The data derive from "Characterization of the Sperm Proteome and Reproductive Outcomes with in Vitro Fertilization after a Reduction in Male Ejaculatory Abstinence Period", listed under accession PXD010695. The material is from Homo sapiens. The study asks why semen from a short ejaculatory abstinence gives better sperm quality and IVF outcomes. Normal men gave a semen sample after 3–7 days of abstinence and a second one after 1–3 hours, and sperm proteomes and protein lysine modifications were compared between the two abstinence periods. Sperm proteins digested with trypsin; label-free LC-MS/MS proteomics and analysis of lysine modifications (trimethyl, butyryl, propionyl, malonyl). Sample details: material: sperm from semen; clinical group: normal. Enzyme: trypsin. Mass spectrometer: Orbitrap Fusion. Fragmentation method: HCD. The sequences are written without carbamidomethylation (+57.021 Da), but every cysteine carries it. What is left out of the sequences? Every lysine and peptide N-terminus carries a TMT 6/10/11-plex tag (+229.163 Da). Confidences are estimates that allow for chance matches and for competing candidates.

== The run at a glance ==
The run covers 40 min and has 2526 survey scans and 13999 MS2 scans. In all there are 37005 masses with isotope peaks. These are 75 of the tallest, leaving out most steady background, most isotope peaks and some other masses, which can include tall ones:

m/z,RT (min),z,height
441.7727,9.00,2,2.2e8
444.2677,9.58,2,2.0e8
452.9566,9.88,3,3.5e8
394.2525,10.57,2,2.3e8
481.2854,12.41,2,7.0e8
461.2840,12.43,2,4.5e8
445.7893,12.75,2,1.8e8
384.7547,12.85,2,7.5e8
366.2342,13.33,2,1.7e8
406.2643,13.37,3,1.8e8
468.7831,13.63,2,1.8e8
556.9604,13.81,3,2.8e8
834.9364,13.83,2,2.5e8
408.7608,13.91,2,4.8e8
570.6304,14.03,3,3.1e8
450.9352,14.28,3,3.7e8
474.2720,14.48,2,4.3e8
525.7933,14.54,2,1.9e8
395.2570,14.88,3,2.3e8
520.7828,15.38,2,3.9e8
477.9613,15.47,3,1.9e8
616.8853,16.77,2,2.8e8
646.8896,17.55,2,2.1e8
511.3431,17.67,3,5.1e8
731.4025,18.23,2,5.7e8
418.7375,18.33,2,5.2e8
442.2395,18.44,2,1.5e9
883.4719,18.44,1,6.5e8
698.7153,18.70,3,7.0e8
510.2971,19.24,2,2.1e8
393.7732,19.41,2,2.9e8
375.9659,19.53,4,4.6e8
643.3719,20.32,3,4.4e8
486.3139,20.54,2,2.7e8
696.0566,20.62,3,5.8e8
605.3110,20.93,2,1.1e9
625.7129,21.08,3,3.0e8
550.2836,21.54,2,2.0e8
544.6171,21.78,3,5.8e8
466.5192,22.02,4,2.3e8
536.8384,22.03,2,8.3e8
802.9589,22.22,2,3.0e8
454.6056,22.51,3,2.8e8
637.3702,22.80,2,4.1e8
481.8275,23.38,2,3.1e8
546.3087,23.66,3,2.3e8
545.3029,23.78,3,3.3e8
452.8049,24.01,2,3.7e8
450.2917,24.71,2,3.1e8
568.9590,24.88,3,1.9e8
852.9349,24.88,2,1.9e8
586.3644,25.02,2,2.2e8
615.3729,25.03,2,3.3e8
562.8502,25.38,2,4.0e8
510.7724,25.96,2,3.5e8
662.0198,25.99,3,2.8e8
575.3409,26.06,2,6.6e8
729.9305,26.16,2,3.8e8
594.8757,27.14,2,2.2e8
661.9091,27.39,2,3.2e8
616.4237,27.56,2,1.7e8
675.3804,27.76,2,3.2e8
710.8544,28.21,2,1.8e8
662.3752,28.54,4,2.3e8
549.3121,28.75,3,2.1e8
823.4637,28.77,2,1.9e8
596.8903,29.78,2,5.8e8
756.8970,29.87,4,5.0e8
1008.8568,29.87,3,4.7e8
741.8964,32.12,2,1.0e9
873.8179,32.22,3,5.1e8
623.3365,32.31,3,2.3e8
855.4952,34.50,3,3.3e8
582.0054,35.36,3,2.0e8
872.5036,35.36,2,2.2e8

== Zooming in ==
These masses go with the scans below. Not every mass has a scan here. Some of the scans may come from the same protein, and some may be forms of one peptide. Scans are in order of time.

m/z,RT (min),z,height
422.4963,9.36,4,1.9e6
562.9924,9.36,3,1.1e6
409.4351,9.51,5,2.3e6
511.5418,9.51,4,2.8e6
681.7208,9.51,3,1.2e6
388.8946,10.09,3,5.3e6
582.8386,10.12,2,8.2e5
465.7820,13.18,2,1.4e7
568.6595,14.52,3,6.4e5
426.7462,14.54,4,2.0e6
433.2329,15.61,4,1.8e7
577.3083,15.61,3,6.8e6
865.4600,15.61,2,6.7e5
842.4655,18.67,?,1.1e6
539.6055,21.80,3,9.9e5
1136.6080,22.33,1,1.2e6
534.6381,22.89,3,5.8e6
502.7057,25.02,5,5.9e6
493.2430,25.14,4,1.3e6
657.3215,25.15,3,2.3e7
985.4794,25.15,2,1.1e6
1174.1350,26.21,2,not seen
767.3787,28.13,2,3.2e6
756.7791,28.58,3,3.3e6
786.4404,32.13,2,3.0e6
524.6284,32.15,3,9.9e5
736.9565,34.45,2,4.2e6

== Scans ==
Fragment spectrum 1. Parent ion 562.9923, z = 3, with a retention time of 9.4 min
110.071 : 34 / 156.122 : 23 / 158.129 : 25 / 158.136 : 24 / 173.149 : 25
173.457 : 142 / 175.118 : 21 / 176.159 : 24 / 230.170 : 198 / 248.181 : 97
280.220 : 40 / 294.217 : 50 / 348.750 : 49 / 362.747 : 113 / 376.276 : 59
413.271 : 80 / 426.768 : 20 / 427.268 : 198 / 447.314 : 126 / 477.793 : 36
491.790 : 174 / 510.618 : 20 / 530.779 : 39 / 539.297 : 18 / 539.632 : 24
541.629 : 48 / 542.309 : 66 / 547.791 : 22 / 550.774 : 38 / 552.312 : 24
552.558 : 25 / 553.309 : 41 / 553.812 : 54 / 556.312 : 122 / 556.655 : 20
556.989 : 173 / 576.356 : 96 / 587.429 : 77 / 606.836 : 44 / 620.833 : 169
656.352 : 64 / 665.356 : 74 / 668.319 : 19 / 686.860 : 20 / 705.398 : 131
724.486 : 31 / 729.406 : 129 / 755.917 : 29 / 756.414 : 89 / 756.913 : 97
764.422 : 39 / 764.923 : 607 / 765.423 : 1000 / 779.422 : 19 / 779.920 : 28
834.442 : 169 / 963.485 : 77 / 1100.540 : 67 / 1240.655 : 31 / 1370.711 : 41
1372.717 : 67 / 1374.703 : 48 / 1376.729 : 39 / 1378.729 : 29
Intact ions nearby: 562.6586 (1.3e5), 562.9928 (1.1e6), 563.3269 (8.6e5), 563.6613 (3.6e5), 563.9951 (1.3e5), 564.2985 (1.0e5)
Leading candidate: KHEEEEAK
Match probability: 99%
Protein: Proteasome subunit alpha type-4 (PSMA4, P25789)
Explained peaks:
110.07	imm. H
230.17	cleaved tag
294.22	b1^2
362.75	b2^2
376.28	y1
427.27	b3^2
447.31	y2
491.79	b4^2
547.79	b5-NH3^2
550.77	y7^2
556.31	b5^2
556.99	precursor-H2O^3
576.36	y3
587.43	b1
620.83	b6^2
656.35	b7^2
705.40	y4
724.49	b2
834.44	y5
963.49	y6
1100.54	y7
1240.66	b6

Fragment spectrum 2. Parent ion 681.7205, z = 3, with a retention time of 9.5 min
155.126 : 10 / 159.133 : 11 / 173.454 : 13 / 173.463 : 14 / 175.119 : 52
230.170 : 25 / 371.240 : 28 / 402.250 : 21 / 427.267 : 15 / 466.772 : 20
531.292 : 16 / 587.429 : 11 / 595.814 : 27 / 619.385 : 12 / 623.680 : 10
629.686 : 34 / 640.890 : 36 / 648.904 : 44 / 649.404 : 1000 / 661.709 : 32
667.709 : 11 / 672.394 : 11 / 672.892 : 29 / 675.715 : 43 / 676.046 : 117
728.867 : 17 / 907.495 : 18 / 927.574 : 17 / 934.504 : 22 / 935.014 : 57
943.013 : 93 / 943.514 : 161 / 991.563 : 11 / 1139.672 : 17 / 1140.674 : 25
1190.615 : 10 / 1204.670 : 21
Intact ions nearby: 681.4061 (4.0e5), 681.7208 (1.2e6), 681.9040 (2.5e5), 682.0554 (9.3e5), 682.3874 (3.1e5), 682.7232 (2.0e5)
Against scan 1, the neutral mass is about 356.18 Da heavier. The peaks in common include that scan's b1 and b3^2. Moved by the same mass, divided by the ion's charge: that scan's y5 to 1190.62 (y8 here), y7^2 to 728.87 (y10^2 here).
Leading candidate: KHEEEEAKAER
Match probability: 99%
Protein: Proteasome subunit alpha type-4 (PSMA4, P25789)
Explained peaks:
175.12	y1
230.17	cleaved tag
402.25	y5^2
427.27	b3^2
466.77	y6^2
531.29	y7^2
587.43	b1
595.81	y8^2
675.72	precursor-H2O^3
676.05	precursor-NH3^3
728.87	y10^2
935.01	b10^2
1190.62	y8

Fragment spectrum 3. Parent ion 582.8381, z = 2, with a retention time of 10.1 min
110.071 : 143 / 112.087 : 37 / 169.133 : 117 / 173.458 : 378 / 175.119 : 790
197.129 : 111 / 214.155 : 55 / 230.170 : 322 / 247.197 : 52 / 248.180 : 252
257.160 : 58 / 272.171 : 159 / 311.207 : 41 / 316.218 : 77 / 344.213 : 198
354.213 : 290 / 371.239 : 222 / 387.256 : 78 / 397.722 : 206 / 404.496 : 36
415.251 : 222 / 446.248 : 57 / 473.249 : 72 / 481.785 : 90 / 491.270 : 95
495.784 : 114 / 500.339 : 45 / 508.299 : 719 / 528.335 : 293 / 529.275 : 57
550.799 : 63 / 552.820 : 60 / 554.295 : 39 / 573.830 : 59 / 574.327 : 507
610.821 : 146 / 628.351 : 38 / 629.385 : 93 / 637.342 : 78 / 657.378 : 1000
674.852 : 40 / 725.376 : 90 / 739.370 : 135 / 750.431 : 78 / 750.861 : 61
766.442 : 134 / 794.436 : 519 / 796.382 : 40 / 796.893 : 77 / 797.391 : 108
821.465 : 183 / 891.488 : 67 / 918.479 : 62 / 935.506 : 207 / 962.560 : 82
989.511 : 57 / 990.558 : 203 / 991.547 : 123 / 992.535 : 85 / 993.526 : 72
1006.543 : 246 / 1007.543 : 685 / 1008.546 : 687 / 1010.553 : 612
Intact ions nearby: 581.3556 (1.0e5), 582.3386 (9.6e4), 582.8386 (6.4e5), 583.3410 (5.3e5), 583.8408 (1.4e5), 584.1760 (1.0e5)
Leading candidate: NAIEHPVR
Match probability: 99%
Protein: Transmembrane 9 superfamily member 2 (TM9SF2, Q99805)
Explained peaks:
110.07	imm. H
112.09	imm. R-NH3
169.13	PV-CO internal
175.12	y1
197.13	PV internal
230.17	cleaved tag
257.16	y2-NH3
316.22	a1
344.21	b1
354.21	y3-NH3
371.24	y3
387.26	a2
397.72	b5^2
415.25	b2
446.25	b6^2
491.27	y4-NH3
495.78	b7^2
500.34	a3
508.30	y4
528.34	b3
573.83	precursor-H2O^2
574.33	precursor-NH3^2
629.39	a4
637.34	y5
657.38	b4
750.43	y6
766.44	a5
794.44	b5
821.47	y7
891.49	b6
962.56	a7
990.56	b7

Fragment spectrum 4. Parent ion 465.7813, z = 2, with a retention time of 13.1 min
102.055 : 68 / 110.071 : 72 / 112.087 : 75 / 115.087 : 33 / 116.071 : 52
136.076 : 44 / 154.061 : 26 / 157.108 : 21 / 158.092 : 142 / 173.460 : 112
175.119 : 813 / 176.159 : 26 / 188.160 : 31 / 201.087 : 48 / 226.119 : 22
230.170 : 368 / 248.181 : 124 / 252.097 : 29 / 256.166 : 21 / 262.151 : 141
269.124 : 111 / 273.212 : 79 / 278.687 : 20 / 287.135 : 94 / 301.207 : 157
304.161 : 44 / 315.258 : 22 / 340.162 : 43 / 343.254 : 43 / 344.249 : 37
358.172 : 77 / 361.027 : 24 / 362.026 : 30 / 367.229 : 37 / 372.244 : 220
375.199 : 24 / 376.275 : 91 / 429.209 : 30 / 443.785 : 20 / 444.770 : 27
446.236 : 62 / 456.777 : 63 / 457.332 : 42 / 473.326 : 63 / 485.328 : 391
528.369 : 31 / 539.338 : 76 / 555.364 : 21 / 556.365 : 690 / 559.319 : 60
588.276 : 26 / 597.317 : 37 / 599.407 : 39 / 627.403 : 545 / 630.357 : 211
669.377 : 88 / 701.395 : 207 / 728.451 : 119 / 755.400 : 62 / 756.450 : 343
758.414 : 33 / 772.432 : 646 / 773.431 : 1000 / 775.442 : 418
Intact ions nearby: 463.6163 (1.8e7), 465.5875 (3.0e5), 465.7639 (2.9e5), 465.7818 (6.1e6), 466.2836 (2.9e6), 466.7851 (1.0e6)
Leading candidate: AALAAER
Match probability: 99%
Protein: Dynamin-2 (DNM2, P50570) (or a close relative)
Explained peaks:
102.06	imm. E
112.09	imm. R-NH3
157.11	y1-H2O
158.09	y1-NH3
175.12	y1
201.09	AE internal
230.17	cleaved tag
256.17	ALA internal
273.21	a1
287.14	y2-NH3
301.21	b1
304.16	y2
344.25	a2
358.17	y3-NH3
372.24	b2
375.20	y3
429.21	y4-NH3
446.24	y4
456.78	precursor-H2O^2
457.33	a3
485.33	b3
528.37	a4
556.37	b4
559.32	y5
599.41	a5
627.40	b5
630.36	y6
728.45	a6
756.45	b6

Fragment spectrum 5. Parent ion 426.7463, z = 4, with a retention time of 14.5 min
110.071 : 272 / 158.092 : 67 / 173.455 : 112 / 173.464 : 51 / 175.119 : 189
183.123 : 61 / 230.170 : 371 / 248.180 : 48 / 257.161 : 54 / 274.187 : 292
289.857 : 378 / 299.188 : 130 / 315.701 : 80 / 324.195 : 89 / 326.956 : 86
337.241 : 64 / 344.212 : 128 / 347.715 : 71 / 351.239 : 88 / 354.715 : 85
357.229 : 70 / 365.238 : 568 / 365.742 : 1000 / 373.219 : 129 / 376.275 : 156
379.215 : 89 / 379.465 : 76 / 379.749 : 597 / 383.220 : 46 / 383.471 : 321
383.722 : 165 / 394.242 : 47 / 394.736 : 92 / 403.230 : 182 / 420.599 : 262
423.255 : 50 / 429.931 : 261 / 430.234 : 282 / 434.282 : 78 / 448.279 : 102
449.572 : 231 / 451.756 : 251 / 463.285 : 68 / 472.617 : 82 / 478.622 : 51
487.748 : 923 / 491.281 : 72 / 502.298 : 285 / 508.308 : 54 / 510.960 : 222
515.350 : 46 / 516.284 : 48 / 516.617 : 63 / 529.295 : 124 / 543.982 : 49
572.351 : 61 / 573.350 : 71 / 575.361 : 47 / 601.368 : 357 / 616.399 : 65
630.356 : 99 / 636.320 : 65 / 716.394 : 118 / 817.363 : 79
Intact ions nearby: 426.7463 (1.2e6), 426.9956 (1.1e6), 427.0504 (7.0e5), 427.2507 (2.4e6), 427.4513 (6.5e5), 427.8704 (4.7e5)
Leading candidate: NFRPDDPTRK
Match probability: 99%
Protein: Dynamin-2 (DNM2, P50570)
Explained peaks:
230.17	cleaved tag
324.20	b3^2
344.21	b1
357.23	y4-NH3^2
365.74	y4^2
376.28	y1
423.26	y5^2
430.23	b5^2
463.29	a2
487.75	b6^2
491.28	b2
515.35	y2-NH3
529.30	y7^2
616.40	y3-NH3
630.36	b3-NH3

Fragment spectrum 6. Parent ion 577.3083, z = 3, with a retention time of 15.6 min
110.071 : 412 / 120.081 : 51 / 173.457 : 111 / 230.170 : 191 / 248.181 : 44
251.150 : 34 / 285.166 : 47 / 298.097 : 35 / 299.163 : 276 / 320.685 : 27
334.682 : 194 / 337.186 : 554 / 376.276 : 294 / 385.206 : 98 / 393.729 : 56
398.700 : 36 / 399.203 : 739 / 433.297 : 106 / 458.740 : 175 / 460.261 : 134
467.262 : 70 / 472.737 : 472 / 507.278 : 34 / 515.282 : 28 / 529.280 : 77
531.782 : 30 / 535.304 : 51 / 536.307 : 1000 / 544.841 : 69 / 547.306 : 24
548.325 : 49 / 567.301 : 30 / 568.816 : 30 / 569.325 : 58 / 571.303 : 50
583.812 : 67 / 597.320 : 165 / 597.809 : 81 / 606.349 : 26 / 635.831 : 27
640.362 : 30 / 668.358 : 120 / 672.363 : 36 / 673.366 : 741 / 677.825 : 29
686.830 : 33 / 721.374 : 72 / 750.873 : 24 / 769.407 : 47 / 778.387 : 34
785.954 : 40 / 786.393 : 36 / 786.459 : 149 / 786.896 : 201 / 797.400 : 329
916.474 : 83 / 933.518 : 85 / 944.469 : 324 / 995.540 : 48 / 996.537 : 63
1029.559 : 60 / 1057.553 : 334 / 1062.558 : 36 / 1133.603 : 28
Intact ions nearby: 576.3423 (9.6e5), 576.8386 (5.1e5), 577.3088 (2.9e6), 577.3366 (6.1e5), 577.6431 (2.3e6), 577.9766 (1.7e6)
Leading candidate: TEHAEFLHCK
Match probability: 99%
Protein: Dynamin-2 (DNM2, P50570)
Explained peaks:
110.07	imm. H
120.08	imm. F
230.17	cleaved tag
251.15	LH internal
298.10	HC internal
299.16	b3^2
334.68	b4^2
337.19	y3^2
376.28	y1
393.73	y4^2
399.20	b5^2
460.26	b2
467.26	y5^2
472.74	b6^2
529.28	b7^2
531.78	y6^2
536.31	y2
567.30	y7^2
569.33	a3
571.30	precursor-H2O^3
597.32	b3
597.81	b8^2
635.83	y8^2
640.36	a4
668.36	b4
673.37	y3
677.83	b9^2
769.41	a5
797.40	b5
916.47	a6
933.52	y5
944.47	b6
1029.56	a7
1057.55	b7
1062.56	y6
1133.60	y7

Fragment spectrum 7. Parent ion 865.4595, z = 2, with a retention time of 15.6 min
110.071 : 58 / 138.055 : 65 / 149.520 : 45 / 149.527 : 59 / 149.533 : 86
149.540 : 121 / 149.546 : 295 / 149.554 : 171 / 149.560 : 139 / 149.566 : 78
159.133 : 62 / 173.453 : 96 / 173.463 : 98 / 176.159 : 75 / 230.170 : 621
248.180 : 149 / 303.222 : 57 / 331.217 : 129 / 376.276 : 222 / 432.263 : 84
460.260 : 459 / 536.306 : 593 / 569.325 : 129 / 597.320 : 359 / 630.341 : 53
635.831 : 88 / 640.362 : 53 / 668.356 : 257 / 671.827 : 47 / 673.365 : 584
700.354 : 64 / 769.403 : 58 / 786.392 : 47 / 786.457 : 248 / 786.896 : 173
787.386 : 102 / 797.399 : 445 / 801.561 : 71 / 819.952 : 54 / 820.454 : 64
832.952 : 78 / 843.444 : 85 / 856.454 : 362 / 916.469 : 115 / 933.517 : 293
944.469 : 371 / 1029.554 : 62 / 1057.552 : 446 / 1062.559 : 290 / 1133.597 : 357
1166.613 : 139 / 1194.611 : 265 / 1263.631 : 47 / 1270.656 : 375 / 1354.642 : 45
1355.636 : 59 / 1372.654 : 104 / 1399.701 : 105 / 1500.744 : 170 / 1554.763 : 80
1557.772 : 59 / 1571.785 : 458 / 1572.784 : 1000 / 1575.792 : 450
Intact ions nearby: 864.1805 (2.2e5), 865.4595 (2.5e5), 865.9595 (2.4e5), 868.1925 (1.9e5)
Same neutral mass as scan 6, at another charge and at about the same time. Shared peaks include that scan's b7, y1, y2, y3, y5, y6, y7 and y8^2.
Leading candidate: TEHAEFLHCK
Match probability: 99%
Protein: Dynamin-2 (DNM2, P50570)
Explained peaks:
110.07	imm. H
230.17	cleaved tag
303.22	a1
331.22	b1
376.28	y1
432.26	a2
460.26	b2
536.31	y2
569.33	a3
597.32	b3
635.83	y8^2
640.36	a4
668.36	b4
673.37	y3
700.35	y9^2
769.40	a5
786.46	y4
797.40	b5
856.45	precursor-H2O^2
916.47	a6
933.52	y5
944.47	b6
1029.55	a7
1057.55	b7
1062.56	y6
1133.60	y7
1166.61	a8
1194.61	b8
1270.66	y8
1354.64	b9
1355.64	b9 13C
1399.70	y9

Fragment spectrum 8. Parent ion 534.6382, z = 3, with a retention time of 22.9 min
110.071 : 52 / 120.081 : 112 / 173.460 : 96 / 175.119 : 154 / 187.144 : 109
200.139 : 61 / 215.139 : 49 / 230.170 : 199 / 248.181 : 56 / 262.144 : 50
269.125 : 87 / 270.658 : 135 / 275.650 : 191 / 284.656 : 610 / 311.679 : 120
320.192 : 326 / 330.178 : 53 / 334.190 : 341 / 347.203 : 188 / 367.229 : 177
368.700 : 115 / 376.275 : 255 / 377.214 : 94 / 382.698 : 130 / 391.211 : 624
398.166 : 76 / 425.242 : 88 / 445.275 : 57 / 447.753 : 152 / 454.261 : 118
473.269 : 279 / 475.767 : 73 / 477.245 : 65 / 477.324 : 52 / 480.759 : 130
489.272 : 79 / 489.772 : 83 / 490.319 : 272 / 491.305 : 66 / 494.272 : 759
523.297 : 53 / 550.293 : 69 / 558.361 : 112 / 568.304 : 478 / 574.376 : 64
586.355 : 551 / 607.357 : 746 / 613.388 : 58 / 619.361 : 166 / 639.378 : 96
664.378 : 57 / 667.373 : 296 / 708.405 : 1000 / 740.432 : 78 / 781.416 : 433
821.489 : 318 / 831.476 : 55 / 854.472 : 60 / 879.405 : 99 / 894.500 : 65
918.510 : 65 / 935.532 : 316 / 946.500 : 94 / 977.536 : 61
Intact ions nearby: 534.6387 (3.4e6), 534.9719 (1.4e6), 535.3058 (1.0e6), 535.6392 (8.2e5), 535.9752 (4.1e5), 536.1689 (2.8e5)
Leading candidate: HSNVNLTIFTAR
Match probability: 99%
Protein: DNA dC->dU-editing enzyme APOBEC-3C (APOBEC3C, Q9NRW3) (or a close relative)
Explained peaks:
110.07	imm. H
120.08	imm. F
175.12	y1
187.14	LT-CO internal
215.14	LT internal
230.17	cleaved tag
275.65	b3-H2O^2
284.66	b3^2
330.18	y3-NH3
334.19	b4^2
347.20	y3
367.23	b1
382.70	b5-NH3^2
391.21	b5^2
447.75	b6^2
454.26	b2
477.25	y4-NH3
489.27	b7-H2O^2
489.77	b7-H2O^2 13C
494.27	y4
550.29	b3-H2O
568.30	b3
607.36	y5
639.38	a4
667.37	b4
708.41	y6
781.42	b5
821.49	y7
894.50	b6
918.51	y8-NH3
935.53	y8
977.54	b7-H2O
Apparently also in the isolation window: GWIPGNEENK, charge 3, m/z 534.63; its peaks: y1 376.28, b2 473.27, y2 490.32, b3 586.36, y3 619.36, b5 740.43, b6 854.47

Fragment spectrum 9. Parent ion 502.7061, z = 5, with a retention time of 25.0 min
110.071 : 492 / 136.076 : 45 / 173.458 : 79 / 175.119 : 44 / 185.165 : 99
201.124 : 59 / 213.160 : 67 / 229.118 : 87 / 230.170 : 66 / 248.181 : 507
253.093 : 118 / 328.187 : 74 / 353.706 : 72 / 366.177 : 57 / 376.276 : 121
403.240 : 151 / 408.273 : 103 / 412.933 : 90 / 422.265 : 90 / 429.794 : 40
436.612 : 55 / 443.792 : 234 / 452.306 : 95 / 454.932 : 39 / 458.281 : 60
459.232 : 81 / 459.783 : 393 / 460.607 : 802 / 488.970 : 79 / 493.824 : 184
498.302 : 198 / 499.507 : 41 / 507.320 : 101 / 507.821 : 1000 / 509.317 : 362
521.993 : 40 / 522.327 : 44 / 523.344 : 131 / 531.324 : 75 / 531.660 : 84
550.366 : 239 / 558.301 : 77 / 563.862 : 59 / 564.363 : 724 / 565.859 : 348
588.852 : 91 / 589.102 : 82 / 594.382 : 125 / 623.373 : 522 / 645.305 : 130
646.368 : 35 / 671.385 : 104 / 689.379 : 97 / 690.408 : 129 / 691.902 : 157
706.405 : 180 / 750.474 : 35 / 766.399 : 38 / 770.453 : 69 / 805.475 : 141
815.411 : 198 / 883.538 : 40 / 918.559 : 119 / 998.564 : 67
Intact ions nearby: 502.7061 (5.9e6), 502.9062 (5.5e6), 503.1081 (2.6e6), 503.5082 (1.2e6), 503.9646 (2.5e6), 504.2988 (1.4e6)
Leading candidate: MGIEKLDILTELKYR
Match probability: 80%
Protein: F-box only protein 43 (FBXO43, Q4G163), if the peptide is right
Explained peaks:
136.08	imm. Y
175.12	y1
230.17	cleaved tag
422.27	y8^3
460.61	y9^3
498.30	y10^3
509.32	b5^2
531.32	b3
565.86	b6^2
623.37	b7^2
671.39	b8-NH3^2
690.41	y9^2

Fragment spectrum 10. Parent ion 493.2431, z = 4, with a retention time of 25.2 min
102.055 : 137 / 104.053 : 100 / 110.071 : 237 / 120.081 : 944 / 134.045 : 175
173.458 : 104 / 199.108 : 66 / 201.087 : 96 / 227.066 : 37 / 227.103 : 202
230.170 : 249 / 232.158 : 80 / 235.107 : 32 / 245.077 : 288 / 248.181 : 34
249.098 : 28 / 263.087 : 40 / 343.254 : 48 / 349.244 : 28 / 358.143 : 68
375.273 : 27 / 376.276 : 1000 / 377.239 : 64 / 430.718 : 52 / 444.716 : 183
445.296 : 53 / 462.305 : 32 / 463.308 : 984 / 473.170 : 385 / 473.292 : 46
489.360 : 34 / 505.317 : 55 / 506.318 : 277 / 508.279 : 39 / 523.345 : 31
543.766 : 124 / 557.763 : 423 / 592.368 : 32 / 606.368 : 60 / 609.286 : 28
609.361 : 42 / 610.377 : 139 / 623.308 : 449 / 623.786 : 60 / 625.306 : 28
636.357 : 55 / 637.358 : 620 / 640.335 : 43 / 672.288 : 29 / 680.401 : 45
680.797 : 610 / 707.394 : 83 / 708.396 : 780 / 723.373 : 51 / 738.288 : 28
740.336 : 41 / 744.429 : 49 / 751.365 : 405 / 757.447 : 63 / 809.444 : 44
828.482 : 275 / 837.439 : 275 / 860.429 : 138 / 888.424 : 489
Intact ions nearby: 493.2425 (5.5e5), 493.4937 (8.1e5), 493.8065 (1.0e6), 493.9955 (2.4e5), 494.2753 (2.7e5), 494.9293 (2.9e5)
Leading candidate: FMDQHPEMDFSK
Match probability: 99%
Protein: Nuclear migration protein nudC (NUDC, Q9Y266)
Explained peaks:
102.06	imm. E
104.05	imm. M
110.07	imm. H
120.08	imm. F
199.11	PE-CO internal
227.10	PE internal
230.17	cleaved tag
232.16	y2^2
235.11	FS internal
349.24	a1
358.14	PEM internal
376.28	y1
377.24	b1
444.72	b5^2
445.30	y2-H2O
463.31	y2
473.17	PEMD internal
508.28	b2
557.76	b7^2
592.37	y3-H2O
610.38	y3
623.31	b3
672.29	b9-NH3^2
680.80	b9^2
707.39	y4-H2O
723.37	a4
751.37	b4
860.43	a5
888.42	b5

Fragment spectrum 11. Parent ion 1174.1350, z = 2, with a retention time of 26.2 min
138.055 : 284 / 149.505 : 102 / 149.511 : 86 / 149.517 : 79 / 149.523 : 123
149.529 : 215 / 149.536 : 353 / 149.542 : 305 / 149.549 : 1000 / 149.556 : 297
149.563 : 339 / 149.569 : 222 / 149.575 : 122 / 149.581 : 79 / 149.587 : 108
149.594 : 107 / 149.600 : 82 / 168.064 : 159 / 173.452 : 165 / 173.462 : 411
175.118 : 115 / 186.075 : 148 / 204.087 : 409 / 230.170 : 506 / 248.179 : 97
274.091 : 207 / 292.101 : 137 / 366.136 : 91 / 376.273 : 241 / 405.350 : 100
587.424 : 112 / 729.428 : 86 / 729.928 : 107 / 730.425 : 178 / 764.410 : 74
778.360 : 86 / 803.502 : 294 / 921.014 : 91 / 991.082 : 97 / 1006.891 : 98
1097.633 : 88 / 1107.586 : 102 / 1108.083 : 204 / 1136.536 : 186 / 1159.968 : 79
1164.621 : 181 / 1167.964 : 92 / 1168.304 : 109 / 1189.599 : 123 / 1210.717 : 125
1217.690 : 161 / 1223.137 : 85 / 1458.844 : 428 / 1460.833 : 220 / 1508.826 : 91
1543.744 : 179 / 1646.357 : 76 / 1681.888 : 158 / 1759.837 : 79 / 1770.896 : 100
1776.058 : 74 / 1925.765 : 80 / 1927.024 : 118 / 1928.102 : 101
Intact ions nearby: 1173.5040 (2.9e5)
Leading candidate: KTDFFIGGEEGMAEK at M+1
Match probability: 80%
Protein: Nuclear migration protein nudC (NUDC, Q9Y266), if the peptide is right
Explained peaks:
230.17	cleaved tag
376.27	y1
587.42	b1
764.41	y5
803.50	b3
1097.63	b5
1136.54	y9
1164.62	precursor-H2O^2
1210.72	b6
1543.74	y12
1759.84	y14
1770.90	b12

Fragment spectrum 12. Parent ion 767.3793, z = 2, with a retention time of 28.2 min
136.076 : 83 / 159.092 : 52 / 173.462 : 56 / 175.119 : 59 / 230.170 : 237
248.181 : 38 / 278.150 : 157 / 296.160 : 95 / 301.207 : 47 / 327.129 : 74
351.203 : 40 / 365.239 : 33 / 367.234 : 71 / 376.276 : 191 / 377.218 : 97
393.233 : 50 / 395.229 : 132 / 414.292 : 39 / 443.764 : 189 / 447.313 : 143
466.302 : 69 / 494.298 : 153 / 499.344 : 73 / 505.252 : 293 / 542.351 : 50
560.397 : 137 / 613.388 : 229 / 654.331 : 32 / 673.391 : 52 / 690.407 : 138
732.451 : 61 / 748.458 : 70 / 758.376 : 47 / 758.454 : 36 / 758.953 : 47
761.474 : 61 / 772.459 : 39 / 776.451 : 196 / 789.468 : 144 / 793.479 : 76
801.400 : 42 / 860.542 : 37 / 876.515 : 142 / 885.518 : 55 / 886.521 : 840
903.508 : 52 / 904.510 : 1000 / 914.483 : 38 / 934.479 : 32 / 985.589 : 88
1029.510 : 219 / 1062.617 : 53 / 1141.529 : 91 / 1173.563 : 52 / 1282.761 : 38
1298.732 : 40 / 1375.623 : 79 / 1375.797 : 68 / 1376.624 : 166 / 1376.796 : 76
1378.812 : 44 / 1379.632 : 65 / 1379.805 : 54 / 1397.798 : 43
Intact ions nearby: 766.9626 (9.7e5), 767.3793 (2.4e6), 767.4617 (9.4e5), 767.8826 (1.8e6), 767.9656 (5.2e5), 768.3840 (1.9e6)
Leading candidate: YSSSFLDSGWR
Match probability: 90%
Protein: Phosphofurin acidic cluster sorting protein 1 (PACS1, Q6VY07)
Explained peaks:
136.08	imm. Y
159.09	imm. W
175.12	y1
230.17	cleaved tag
365.24	a1
393.23	b1
505.25	y4
654.33	b4
758.38	precursor-H2O^2
801.40	b5
914.48	b6
1029.51	b7
1141.53	y10
1173.56	b9
Apparently also in the isolation window: AIQMVANSLK, charge 2, m/z 766.96; its peaks: y1 376.28, b2 414.29, b3 542.35, b4 673.39, y5 761.47, b5 772.46, y6 860.54

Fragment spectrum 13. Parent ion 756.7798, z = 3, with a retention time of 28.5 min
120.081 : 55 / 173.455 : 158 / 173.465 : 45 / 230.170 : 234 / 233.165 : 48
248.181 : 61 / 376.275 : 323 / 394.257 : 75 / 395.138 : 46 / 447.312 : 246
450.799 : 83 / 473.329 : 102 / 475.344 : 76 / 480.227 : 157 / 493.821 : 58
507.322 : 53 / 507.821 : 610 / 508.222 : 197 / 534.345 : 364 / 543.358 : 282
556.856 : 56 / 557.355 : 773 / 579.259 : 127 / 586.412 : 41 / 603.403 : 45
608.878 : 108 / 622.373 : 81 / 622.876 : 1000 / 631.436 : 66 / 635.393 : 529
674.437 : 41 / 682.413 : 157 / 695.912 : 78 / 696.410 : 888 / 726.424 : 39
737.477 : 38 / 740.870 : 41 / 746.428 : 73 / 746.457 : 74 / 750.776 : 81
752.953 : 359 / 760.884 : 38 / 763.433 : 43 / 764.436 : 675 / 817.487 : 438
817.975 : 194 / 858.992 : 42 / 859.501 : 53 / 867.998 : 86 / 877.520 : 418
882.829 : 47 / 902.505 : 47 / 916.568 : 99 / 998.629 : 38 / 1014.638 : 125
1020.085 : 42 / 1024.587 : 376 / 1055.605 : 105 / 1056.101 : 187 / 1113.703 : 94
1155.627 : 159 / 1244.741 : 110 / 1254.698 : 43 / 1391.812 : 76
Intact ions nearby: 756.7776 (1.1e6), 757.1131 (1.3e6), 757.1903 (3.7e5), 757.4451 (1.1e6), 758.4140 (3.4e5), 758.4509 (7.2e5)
Leading candidate: AKELNVMFIETSAK
Match probability: 99%
Protein: Ras-related protein Rab-6A (RAB6A, P20340)
Explained peaks:
120.08	imm. F
230.17	cleaved tag
376.28	y1
394.26	b3^2
447.31	y2
450.80	b4^2
507.82	b5^2
534.35	y3
557.36	b6^2
622.88	b7^2
635.39	y4
696.41	b8^2
746.43	y5-H2O
750.78	precursor-H2O^3
752.95	b9^2
764.44	y5
858.99	b11-H2O^2
859.50	y6-H2O
868.00	b11^2
877.52	y6
902.51	b12-H2O^2
1014.64	b5
1024.59	y7
1113.70	b6
1155.63	y8
1244.74	b7
1254.70	y9
1391.81	b8

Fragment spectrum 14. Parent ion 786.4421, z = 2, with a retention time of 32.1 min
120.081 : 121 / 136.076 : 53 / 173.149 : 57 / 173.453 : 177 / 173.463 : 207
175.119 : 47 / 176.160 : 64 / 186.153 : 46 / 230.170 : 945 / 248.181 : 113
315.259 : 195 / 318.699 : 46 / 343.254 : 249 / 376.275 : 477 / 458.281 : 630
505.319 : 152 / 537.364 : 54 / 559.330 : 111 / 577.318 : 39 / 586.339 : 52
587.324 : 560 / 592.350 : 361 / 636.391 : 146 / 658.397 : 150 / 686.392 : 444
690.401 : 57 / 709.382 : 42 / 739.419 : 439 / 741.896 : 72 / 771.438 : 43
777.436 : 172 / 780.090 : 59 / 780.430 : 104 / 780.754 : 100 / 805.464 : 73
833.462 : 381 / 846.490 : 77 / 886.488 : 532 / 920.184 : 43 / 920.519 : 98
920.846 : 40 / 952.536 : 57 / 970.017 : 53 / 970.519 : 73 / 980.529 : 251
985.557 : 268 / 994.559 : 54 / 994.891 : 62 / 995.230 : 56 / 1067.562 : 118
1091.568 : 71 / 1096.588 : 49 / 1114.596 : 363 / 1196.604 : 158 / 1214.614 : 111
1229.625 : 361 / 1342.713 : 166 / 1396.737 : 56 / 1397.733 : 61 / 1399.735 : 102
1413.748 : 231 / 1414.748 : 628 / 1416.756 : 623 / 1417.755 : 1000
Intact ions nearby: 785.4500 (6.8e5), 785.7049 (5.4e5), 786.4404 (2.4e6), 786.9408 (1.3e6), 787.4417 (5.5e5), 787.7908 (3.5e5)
Leading candidate: LDEVFFSEK
Match probability: 99%
Protein: Proteasome subunit alpha type-4 (PSMA4, P25789)
Explained peaks:
120.08	imm. F
230.17	cleaved tag
315.26	a1
343.25	b1
376.28	y1
458.28	b2
505.32	y2
559.33	a3
587.32	b3
592.35	y3
658.40	a4
686.39	b4
739.42	y4
777.44	precursor-H2O^2
805.46	a5
833.46	b5
886.49	y5
952.54	a6
980.53	b6
985.56	y6
1067.56	b7
1096.59	y7-H2O
1114.60	y7
1196.60	b8
1229.63	y8

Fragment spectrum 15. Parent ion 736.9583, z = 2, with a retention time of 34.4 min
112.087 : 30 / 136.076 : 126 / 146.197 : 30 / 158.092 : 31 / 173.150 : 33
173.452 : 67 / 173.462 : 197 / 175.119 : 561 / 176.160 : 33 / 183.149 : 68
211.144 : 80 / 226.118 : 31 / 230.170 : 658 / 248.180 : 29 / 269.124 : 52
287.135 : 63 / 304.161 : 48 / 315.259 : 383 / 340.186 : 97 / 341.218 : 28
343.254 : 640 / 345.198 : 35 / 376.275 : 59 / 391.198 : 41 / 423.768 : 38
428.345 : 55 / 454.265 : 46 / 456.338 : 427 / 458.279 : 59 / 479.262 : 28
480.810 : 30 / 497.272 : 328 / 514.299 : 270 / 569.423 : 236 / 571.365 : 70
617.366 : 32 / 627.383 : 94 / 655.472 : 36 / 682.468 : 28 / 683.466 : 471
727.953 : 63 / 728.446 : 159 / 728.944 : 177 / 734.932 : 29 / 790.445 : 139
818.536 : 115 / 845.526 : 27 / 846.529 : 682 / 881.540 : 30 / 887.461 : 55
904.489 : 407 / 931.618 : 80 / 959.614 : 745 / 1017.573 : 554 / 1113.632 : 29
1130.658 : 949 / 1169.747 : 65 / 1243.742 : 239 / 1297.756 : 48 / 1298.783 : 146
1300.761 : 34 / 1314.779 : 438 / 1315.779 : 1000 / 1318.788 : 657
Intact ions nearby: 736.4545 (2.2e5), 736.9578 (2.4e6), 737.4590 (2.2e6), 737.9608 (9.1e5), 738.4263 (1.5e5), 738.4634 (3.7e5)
Leading candidate: ILLNYLPLER
Match probability: 99%
Protein: TBC1 domain family member 13 (TBC1D13, Q9NVG8)
Explained peaks:
112.09	imm. R-NH3
136.08	imm. Y
158.09	y1-NH3
175.12	y1
183.15	LP-CO internal
211.14	LP internal
230.17	cleaved tag
287.14	y2-NH3
304.16	y2
315.26	a1
340.19	PLE internal
341.22	LLN internal
343.25	b1
391.20	LNY internal
428.35	a2
456.34	b2
497.27	y4-NH3
514.30	y4
569.42	b3
627.38	y5
655.47	a4
683.47	b4
727.95	precursor-H2O^2
728.45	precursor-NH3^2
728.94	precursor-NH3^2 13C
790.45	y6
818.54	a5
846.53	b5
887.46	y7-NH3
904.49	y7
931.62	a6
959.61	b6
1017.57	y8
1113.63	y9-NH3
1130.66	y9
1169.75	b8
1298.78	b9

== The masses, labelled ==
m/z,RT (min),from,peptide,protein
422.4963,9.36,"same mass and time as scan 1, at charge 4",KHEEEEAK,PSMA4
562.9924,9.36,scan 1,KHEEEEAK,PSMA4
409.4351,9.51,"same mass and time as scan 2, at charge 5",KHEEEEAKAER,PSMA4
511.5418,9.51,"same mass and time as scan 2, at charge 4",KHEEEEAKAER,PSMA4
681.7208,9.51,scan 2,KHEEEEAKAER,PSMA4
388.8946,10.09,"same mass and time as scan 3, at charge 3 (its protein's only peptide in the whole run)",NAIEHPVR,TM9SF2 (rests on one peptide)
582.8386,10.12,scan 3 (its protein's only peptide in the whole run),NAIEHPVR,TM9SF2 (rests on one peptide)
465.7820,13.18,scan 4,AALAAER,DNM2 (or a close relative)
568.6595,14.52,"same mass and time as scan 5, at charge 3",NFRPDDPTRK,DNM2
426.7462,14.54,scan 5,NFRPDDPTRK,DNM2
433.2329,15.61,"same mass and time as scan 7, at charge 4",TEHAEFLHCK,DNM2
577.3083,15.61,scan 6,TEHAEFLHCK,DNM2
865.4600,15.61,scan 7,TEHAEFLHCK,DNM2
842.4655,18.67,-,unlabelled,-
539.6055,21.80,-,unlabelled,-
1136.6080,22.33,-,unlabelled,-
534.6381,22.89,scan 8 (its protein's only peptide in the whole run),HSNVNLTIFTAR,APOBEC3C (or a close relative) (rests on one peptide)
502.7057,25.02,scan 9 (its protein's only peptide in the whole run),MGIEKLDILTELKYR (uncertain),"FBXO43, if the peptide is right (rests on one peptide)"
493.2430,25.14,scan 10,FMDQHPEMDFSK,NUDC
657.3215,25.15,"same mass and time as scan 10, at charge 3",FMDQHPEMDFSK,NUDC
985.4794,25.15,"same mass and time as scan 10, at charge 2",FMDQHPEMDFSK,NUDC
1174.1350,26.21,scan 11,KTDFFIGGEEGMAEK at M+1 (uncertain),"NUDC, if the peptide is right"
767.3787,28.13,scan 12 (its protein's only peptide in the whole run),YSSSFLDSGWR,PACS1 (rests on one peptide)
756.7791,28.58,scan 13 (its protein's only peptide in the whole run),AKELNVMFIETSAK,RAB6A (rests on one peptide)
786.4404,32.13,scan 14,LDEVFFSEK,PSMA4
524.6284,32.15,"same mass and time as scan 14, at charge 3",LDEVFFSEK,PSMA4
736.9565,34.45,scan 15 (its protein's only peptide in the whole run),ILLNYLPLER,TBC1D13 (rests on one peptide)

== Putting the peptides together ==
- Scans 1, 2 and 14: 3 peptides of Proteasome subunit alpha type-4 (PSMA4, P25789). These scans cover residues 56-64 and 239-249 of its 261 residues.
- Scans 4, 5, 6 and 7: 3 peptides of Dynamin-2 (DNM2, P50570). These scans cover residues 78-87, 250-256 and 316-325 of its 870 residues. 1 of the peptides could also come from a close relative.